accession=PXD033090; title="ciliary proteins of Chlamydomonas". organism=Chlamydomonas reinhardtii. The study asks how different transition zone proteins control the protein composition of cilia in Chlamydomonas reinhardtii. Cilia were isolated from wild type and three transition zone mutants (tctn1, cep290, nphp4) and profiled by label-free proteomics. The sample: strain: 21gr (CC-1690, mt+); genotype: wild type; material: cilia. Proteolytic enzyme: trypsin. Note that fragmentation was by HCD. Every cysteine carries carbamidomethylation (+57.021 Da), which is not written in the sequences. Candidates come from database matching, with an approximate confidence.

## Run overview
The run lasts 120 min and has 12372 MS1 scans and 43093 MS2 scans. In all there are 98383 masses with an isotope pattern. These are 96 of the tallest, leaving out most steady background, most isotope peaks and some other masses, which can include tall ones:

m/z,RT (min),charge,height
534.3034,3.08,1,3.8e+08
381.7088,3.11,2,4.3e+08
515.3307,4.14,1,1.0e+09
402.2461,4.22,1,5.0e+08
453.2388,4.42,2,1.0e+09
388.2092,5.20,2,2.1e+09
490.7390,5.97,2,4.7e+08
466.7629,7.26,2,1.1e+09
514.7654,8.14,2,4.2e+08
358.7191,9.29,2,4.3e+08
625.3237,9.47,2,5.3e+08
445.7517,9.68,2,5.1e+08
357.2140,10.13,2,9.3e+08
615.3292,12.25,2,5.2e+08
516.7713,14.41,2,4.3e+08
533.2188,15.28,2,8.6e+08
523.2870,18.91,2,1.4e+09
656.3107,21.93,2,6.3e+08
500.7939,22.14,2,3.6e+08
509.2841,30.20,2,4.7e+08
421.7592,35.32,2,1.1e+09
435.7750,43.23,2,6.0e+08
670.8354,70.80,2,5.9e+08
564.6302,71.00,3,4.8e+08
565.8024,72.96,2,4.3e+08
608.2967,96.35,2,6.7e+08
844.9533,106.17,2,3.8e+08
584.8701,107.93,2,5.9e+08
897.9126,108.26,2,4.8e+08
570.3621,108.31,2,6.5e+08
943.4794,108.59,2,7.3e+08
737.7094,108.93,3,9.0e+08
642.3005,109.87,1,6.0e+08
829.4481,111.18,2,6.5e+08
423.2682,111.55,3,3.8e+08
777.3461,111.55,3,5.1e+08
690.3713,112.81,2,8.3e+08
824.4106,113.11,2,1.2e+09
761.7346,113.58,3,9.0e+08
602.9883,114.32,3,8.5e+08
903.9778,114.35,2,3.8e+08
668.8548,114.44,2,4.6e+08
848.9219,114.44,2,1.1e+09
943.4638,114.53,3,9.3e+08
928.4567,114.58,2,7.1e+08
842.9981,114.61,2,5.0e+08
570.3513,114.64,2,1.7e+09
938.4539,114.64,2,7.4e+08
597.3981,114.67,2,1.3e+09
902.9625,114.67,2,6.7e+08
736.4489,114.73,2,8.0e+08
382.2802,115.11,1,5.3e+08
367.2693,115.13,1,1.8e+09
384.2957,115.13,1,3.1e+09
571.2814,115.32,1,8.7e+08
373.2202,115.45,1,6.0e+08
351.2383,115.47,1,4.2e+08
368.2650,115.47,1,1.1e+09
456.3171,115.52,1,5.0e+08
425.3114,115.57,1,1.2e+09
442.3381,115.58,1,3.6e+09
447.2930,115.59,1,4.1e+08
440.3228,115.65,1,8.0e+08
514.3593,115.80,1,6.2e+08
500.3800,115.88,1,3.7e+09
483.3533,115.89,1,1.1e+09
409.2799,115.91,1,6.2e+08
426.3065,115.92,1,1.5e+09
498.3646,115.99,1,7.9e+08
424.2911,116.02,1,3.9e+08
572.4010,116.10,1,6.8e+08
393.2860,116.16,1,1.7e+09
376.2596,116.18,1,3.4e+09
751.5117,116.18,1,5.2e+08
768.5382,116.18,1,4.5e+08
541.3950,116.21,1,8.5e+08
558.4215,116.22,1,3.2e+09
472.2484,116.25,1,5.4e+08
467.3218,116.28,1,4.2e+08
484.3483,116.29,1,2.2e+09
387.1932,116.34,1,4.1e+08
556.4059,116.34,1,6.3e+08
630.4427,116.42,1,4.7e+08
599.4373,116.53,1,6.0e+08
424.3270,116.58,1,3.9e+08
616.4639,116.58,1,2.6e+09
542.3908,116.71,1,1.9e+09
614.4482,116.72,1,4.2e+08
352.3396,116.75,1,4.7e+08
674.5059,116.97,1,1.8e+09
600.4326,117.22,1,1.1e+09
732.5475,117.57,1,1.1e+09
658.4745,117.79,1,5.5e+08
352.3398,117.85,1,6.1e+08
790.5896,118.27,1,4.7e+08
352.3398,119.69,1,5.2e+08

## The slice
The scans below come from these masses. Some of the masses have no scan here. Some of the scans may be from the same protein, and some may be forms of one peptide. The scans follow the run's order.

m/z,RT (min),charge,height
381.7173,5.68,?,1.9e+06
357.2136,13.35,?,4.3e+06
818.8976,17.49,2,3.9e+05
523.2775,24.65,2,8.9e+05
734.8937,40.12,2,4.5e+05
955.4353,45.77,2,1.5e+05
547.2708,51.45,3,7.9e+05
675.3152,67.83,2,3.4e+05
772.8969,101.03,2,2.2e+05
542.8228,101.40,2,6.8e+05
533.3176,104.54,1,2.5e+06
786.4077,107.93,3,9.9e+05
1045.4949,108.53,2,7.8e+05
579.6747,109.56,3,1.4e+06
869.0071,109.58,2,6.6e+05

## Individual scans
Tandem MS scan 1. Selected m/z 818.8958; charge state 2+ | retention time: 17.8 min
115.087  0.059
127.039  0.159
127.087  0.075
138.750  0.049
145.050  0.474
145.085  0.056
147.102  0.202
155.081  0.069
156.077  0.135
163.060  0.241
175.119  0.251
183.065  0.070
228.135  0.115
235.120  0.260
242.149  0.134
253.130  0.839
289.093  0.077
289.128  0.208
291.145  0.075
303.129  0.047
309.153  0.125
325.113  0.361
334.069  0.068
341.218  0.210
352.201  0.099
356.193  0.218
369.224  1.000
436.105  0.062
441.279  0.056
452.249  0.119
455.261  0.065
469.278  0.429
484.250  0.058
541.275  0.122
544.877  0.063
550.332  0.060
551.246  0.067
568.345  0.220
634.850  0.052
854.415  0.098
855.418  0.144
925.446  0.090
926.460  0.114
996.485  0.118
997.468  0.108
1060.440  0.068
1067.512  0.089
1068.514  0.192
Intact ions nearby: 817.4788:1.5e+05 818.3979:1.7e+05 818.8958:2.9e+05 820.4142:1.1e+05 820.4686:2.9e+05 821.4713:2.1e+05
ID: GPSGGGGVAAAGGAAGGDPPR with an M+1 precursor - probable, 90%
From: Presenilin (CHLRE_02g078858v5, A0A2K3E0E4)
Annotated peaks: 369.224 [y3], 175.119 [y1], 1068.514 [y13 M+1], 855.418 [y10 M+1], 242.149 [internal VAA], 541.275 [y5], 996.485 [y12], 228.135 [internal GVA], 352.201 [y3-NH3], 854.415 [y10], 925.446 [y11], 1067.512 [y13], 127.087 [a2], 155.081 [b2], 484.250 [y4]

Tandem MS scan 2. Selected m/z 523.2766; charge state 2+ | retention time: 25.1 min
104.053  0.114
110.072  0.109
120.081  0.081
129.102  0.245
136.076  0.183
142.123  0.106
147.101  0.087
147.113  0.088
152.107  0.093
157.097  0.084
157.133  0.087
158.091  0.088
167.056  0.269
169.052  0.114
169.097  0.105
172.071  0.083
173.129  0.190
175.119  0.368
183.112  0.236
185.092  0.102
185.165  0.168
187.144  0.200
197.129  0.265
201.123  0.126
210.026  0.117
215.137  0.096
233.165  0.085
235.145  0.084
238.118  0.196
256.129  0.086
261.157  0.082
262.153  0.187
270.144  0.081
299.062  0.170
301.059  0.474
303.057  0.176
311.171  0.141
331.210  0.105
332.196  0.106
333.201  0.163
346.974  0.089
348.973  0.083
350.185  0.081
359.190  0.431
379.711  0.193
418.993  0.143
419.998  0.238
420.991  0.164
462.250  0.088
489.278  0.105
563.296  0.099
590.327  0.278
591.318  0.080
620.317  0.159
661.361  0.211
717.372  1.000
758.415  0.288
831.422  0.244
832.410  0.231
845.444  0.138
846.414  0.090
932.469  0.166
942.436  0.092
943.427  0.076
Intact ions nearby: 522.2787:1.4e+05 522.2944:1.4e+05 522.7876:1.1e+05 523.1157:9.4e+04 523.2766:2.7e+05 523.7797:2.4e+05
ID: LTNPGTMGVR - secure, 99%
From: Presenilin (CHLRE_02g078858v5, A0A2K3E0E4)
Annotated peaks: 717.372 [y7], 359.190 [y7^2], 175.119 [y1], 197.129 [b2-H2O], 831.422 [y8], 187.144 [a2], 238.118 [internal PGT-H2O], 932.469 [y9], 620.317 [y6], 311.171 [b3-H2O], 104.053 [immonium M], 331.210 [y3], 563.296 [y5], 215.137 [b2], 158.091 [y1-NH3], 462.250 [y4], 256.129 [internal PGT], 350.185 [y7-H2O^2]

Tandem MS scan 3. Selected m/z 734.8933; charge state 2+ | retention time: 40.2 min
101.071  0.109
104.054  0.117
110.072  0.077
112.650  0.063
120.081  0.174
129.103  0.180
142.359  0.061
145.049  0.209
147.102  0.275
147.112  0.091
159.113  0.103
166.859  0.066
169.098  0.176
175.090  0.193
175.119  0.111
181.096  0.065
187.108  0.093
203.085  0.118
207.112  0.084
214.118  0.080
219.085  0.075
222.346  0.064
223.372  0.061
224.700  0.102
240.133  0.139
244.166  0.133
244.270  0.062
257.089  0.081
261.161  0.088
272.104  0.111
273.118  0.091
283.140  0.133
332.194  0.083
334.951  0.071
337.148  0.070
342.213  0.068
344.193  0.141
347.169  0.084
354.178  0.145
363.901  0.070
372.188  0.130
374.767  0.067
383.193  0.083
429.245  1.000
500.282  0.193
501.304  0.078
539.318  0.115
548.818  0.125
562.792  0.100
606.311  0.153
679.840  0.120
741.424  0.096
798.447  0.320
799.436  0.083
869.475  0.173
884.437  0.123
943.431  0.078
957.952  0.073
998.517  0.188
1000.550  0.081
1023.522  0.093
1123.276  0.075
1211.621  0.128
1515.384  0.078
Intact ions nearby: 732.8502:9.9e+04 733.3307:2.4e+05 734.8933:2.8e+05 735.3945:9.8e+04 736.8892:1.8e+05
ID: VSAGGVEAGGALAPGQK - secure, 99%
From: Uncharacterized protein (CHLRE_09g395769v5, A0A2K3DEL0)
Annotated peaks: 429.245 [y4], 798.447 [y9], 500.282 [y5], 998.517 [y11], 129.103 [y1-H2O], 169.098 [b2-H2O], 869.475 [y10], 606.311 [y14^2], 354.178 [b5-H2O], 344.193 [a5], 240.133 [b3-H2O], 283.140 [internal PGQ], 372.188 [b5], 1211.621 [y14], 101.071 [immonium Q], 159.113 [a2], 741.424 [y8], 187.108 [b2], 147.112 [y1], 273.118 [internal SAGG], 332.194 [y3], 214.118 [internal GGV]

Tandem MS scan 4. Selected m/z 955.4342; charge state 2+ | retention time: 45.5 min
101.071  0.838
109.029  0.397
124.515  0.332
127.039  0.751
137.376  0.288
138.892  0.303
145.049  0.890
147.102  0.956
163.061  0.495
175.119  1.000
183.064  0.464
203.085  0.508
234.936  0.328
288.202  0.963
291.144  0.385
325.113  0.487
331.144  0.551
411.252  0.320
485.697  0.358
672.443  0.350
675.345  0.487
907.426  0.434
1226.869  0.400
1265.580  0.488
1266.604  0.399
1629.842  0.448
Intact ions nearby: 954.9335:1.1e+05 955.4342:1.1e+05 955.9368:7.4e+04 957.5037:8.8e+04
ID: AMQADQGGGSVMTSGQDIR with an M+1 precursor - probable, 90%
From: Uncharacterized protein (CHLRE_09g395769v5, A0A2K3DEL0)
Annotated peaks: 175.119 [y1], 288.202 [y2], 101.071 [immonium Q], 331.144 [b3], 203.085 [b2], 675.345 [y6], 907.426 [y8]

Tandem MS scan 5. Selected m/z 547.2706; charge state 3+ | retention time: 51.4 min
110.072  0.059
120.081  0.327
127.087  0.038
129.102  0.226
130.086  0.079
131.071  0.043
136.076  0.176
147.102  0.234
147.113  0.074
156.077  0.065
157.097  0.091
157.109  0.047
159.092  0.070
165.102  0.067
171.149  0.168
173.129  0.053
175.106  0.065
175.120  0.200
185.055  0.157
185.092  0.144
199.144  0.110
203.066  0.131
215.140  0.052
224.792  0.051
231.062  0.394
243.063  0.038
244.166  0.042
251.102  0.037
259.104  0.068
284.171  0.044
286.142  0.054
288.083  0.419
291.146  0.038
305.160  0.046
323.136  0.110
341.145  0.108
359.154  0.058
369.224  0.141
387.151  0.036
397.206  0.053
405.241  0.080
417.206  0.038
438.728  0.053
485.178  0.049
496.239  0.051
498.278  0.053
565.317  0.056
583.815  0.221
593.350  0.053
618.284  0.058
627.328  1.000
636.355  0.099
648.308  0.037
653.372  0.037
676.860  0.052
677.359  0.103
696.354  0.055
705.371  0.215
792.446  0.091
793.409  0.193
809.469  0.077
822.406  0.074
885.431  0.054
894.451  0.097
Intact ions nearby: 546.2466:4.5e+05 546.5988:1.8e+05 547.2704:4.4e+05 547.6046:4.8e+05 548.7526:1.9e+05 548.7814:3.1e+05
ID: DDGVSGNWGVAGRPPR - secure, 99%
From: Uncharacterized protein (CHLRE_09g395769v5, A0A2K3DEL0)
Annotated peaks: 627.328 [y12^2], 288.083 [b3], 231.062 [b2], 129.102 [internal GV-CO], 583.815 [y11^2], 705.371 [y14^2], 175.120 [y1], 369.224 [y3], 203.066 [a2], 636.355 [y6-NH3], 157.097 [internal GV], 792.446 [y8-NH3], 405.241 [y8^2], 809.469 [y8], 159.092 [immonium W], 259.104 [internal SGN], 359.154 [a4], 565.317 [y5-NH3], 498.278 [y9^2], 676.860 [y13^2], 157.109 [y1-H2O], 653.372 [y6], 387.151 [b4]

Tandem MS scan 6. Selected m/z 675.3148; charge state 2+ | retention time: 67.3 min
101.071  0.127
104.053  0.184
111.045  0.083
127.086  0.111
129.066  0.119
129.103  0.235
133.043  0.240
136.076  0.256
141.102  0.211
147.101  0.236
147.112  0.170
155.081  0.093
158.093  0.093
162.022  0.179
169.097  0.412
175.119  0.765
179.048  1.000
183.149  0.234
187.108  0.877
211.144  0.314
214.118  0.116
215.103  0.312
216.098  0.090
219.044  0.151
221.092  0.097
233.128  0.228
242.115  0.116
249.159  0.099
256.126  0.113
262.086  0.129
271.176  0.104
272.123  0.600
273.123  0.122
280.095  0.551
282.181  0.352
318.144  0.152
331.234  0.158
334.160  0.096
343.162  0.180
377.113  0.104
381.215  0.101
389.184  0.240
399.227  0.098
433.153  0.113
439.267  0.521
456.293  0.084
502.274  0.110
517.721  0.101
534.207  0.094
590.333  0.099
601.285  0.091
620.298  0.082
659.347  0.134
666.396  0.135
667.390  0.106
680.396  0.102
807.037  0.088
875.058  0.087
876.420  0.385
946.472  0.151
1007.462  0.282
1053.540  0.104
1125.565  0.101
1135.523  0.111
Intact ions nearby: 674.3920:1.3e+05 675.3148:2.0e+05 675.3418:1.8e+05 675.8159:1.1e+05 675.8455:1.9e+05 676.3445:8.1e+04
ID: DVGAMGNDMQALK - secure, 99%
From: Uncharacterized protein (CHLRE_09g395769v5, A0A2K3DEL0)
Annotated peaks: 187.108 [a2], 272.123 [b3], 876.420 [y8], 215.103 [b2], 1007.462 [y9], 129.103 [y1-H2O], 104.053 [immonium M], 343.162 [b4], 147.112 [y1], 331.234 [y3], 101.071 [immonium Q], 1135.523 [y11], 590.333 [y5]

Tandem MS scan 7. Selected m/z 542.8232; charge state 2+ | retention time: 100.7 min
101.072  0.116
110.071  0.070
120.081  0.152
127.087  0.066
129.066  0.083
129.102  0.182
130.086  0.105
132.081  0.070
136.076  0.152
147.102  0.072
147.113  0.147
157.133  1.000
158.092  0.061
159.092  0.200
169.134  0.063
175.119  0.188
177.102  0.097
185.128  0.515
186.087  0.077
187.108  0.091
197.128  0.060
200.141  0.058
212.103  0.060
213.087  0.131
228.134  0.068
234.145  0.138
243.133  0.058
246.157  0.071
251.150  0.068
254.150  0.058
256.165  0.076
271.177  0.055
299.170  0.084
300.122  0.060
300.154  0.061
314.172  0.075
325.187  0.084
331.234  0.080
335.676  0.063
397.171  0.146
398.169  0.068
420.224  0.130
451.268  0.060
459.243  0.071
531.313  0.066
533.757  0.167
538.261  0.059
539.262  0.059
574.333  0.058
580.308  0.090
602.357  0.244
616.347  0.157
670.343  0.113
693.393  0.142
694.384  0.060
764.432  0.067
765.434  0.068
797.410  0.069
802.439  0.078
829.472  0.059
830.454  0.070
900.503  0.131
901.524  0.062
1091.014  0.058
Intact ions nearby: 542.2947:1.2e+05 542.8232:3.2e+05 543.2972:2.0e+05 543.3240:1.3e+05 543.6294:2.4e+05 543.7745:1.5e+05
ID: ALANLAAELAK - secure, 99%
From: Uncharacterized protein (CHLRE_09g395769v5, A0A2K3DEL0)
Annotated peaks: 157.133 [a2], 185.128 [b2], 602.357 [y6], 129.102 [y1-H2O], 147.113 [y1], 900.503 [y9], 130.086 [y1-NH3], 299.170 [internal LAN], 331.234 [y3], 256.165 [b3], 314.172 [internal AEL], 531.313 [y5], 829.472 [y8], 200.141 [y2-H2O]

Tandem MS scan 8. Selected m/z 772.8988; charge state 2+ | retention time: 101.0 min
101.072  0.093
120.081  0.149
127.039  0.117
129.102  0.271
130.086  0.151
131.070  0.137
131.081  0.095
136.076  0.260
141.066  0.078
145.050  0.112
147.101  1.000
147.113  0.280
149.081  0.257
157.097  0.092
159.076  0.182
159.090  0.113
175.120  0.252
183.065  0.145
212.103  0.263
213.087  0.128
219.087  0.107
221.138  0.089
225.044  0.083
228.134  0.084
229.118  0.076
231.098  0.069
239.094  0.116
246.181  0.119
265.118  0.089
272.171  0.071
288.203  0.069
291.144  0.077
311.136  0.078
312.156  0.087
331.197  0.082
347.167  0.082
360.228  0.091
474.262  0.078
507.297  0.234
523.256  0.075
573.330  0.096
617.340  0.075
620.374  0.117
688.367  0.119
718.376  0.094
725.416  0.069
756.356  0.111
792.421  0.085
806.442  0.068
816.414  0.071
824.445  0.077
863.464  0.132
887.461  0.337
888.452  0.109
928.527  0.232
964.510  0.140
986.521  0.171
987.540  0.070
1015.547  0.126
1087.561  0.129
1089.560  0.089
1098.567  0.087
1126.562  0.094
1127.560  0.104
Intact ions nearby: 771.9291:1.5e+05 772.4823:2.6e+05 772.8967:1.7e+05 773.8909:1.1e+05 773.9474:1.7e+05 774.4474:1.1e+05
ID: ETVQTVAQDVDALR - secure, 99%
From: Uncharacterized protein (CHLRE_09g395769v5, A0A2K3DEL0)
Annotated peaks: 887.461 [y8], 175.120 [y1], 986.521 [y9], 1087.561 [y10], 213.087 [b2-H2O], 688.367 [y6], 573.330 [y5], 101.072 [immonium Q], 312.156 [b3-H2O], 474.262 [y4], 816.414 [y7], 231.098 [b2], 288.203 [y2]

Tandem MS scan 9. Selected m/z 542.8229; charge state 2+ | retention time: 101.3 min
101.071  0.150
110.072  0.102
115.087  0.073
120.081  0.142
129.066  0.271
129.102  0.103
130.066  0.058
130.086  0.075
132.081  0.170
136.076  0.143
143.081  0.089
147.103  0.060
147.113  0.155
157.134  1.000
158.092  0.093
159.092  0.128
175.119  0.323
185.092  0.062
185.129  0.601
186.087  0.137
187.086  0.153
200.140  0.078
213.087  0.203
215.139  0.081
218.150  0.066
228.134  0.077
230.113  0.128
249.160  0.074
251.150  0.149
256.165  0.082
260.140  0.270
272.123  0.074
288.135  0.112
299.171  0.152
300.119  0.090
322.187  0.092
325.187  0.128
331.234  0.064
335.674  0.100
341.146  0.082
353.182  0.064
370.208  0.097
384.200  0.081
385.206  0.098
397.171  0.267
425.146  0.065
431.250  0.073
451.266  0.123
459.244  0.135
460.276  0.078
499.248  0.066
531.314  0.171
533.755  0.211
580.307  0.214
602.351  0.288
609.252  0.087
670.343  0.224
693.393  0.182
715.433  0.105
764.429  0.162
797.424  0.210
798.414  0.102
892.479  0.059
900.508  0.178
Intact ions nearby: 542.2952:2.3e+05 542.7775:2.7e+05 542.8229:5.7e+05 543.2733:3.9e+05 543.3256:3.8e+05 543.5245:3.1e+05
Same precursor as scan 7. The peaks in common include that scan's b2, b3, y1, y3, y5, y6 and y9.
ID: ALANLAAELAK - secure, 99%
From: Uncharacterized protein (CHLRE_09g395769v5, A0A2K3DEL0)
Annotated peaks: 157.134 [a2], 185.129 [b2], 602.351 [y6], 900.508 [y9], 531.314 [y5], 147.113 [y1], 299.171 [internal LAN], 715.433 [y7], 129.102 [y1-H2O], 385.206 [internal LAAE], 370.208 [b4], 256.165 [b3], 460.276 [y4], 200.140 [y2-H2O], 130.086 [y1-NH3], 272.123 [internal AAE], 218.150 [y2], 331.234 [y3], 353.182 [b4-NH3]

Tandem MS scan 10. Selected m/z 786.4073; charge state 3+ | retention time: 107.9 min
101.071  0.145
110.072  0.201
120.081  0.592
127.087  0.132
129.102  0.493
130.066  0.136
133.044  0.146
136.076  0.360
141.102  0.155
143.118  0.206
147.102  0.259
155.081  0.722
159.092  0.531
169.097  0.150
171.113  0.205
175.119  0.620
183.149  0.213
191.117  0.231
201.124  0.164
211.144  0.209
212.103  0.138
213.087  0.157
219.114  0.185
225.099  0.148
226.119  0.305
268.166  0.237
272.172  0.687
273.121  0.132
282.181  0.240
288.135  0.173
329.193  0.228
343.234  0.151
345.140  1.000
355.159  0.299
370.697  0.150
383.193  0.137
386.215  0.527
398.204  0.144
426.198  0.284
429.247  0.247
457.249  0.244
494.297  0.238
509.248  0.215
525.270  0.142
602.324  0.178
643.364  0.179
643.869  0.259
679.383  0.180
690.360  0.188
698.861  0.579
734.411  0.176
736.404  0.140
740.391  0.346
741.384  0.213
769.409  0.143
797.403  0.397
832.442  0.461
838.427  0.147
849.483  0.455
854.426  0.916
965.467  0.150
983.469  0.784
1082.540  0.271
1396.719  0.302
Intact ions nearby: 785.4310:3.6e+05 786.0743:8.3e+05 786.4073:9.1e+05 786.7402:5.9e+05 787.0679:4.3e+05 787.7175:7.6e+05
ID: LGPDGKPLAPGAEAVEGGPWAGPGR with an M+1 precursor - secure, 99%
From: Uncharacterized protein (CHLRE_09g395769v5, A0A2K3DEL0)
Annotated peaks: 854.426 [y9], 983.469 [y10], 175.119 [y1], 159.092 [immonium W], 386.215 [y4], 849.483 [b9], 797.403 [y8], 740.391 [y7], 226.119 [internal APG], 355.159 [internal PGAE], 426.198 [internal PGAEA], 1082.540 [y11], 457.249 [y5], 282.181 [internal PLA], 268.166 [b3], 329.193 [y3], 509.248 [internal PWAGP], 143.118 [a2], 171.113 [b2], 602.324 [b13^2], 965.467 [y10-H2O], 370.697 [y7^2], 398.204 [internal PDGK], 525.270 [internal PGAEAV], 212.103 [internal GGP], 383.193 [b4]

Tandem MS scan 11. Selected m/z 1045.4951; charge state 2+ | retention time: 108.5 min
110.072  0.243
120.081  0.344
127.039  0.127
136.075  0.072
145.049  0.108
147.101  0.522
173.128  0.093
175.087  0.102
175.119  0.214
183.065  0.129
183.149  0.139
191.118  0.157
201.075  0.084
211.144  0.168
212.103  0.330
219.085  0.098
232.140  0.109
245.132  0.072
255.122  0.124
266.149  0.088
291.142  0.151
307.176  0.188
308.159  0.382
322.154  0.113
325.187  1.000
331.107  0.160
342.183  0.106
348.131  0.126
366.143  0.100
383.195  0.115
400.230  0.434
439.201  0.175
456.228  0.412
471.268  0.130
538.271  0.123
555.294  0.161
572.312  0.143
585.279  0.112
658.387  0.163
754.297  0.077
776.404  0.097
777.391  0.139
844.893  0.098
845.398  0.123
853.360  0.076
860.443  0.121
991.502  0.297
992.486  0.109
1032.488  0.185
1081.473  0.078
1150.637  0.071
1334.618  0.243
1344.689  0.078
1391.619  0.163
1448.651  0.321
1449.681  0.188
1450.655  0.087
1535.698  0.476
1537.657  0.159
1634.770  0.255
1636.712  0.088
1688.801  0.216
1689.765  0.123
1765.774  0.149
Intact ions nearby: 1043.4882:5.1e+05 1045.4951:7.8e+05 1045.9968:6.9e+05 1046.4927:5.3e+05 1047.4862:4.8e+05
ID: NPIMVSGGPMDSQGFTAPAGR - secure, 99%
From: Uncharacterized protein (CHLRE_09g395769v5, A0A2K3DEL0)
Annotated peaks: 325.187 [b3], 1535.698 [y16], 400.230 [y4], 456.228 [b4], 308.159 [b3-NH3], 120.081 [immonium F], 212.103 [b2], 1448.651 [y15], 991.502 [y10], 1634.770 [y17], 1334.618 [y13], 175.119 [y1], 307.176 [b3-H2O], 439.201 [b4-NH3], 211.144 [internal PI], 1391.619 [y14], 555.294 [b5], 1765.774 [y18], 572.312 [y6], 183.149 [internal PI-CO], 471.268 [y5], 538.271 [b5-NH3], 232.140 [y2], 342.183 [internal PIM], 776.404 [y8], 1081.473 [b11-H2O], 245.132 [internal IM]

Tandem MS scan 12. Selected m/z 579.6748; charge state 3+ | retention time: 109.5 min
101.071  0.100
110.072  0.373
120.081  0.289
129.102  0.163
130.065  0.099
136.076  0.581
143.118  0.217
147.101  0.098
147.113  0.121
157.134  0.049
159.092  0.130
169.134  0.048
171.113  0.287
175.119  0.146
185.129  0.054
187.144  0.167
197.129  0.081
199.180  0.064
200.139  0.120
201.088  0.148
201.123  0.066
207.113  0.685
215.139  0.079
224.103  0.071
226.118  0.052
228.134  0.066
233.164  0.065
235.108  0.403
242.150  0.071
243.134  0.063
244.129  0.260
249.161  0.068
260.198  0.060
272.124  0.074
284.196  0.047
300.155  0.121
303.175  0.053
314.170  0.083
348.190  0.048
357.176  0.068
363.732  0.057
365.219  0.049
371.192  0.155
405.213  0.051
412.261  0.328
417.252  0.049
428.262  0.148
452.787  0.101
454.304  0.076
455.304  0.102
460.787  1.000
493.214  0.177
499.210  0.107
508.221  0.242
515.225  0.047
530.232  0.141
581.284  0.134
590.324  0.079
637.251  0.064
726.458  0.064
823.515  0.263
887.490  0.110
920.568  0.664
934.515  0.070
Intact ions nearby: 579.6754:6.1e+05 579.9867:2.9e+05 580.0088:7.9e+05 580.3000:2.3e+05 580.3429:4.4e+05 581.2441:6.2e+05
ID: AYLGIEAVPPGIKPVGR - secure, 99%
From: Uncharacterized protein (CHLRE_09g395769v5, A0A2K3DEL0)
Annotated peaks: 460.787 [y9^2], 207.113 [a2], 920.568 [y9], 136.076 [immonium Y], 235.108 [b2], 412.261 [y8^2], 171.113 [internal LG], 823.515 [y8], 143.118 [internal LG-CO], 371.192 [internal GIEA], 201.088 [internal EA], 428.262 [y4], 175.119 [y1], 300.155 [internal GIE], 314.170 [internal IEA], 197.129 [internal VP], 215.139 [internal IE-CO], 726.458 [y7], 243.134 [internal IE], 363.732 [y7^2], 405.213 [b4], 365.219 [internal AVPP], 348.190 [b3], 169.134 [internal VP-CO], 284.196 [internal LGI]

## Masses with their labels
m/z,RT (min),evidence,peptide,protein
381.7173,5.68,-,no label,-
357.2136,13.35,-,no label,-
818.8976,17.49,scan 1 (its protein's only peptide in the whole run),GPSGGGGVAAAGGAAGGDPPR with an M+1 precursor,Presenilin (A0A2K3E0E4) (rests on one peptide)
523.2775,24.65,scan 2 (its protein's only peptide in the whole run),LTNPGTMGVR,Presenilin (A0A2K3E0E4) (rests on one peptide)
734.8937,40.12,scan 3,VSAGGVEAGGALAPGQK,Uncharacterized protein (A0A2K3DEL0)
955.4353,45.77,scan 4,AMQADQGGGSVMTSGQDIR with an M+1 precursor,Uncharacterized protein (A0A2K3DEL0)
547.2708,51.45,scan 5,DDGVSGNWGVAGRPPR,Uncharacterized protein (A0A2K3DEL0)
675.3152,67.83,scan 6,DVGAMGNDMQALK,Uncharacterized protein (A0A2K3DEL0)
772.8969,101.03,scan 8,ETVQTVAQDVDALR,Uncharacterized protein (A0A2K3DEL0)
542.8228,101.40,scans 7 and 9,ALANLAAELAK,Uncharacterized protein (A0A2K3DEL0)
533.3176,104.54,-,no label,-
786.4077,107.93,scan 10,LGPDGKPLAPGAEAVEGGPWAGPGR with an M+1 precursor,Uncharacterized protein (A0A2K3DEL0)
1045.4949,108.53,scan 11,NPIMVSGGPMDSQGFTAPAGR,Uncharacterized protein (A0A2K3DEL0)
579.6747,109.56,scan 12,AYLGIEAVPPGIKPVGR,Uncharacterized protein (A0A2K3DEL0)
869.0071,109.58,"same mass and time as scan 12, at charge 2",AYLGIEAVPPGIKPVGR,Uncharacterized protein (A0A2K3DEL0)

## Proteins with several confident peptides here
- Scans 1 and 2: 2 peptides of Presenilin (CHLRE_02g078858v5, A0A2K3E0E4). These scans cover residues 535-565 of its 724 residues.
- Scans 3, 4, 5, 6, 7, 8, 9, 10, 11 and 12: 9 peptides of Uncharacterized protein (CHLRE_09g395769v5, A0A2K3DEL0). These scans cover residues 298-316, 1069-1082, 1137-1153, 1351-1367, 2350-2365, 2584-2604, 2799-2823, 3129-3141 and 3154-3164 of its 3304 residues.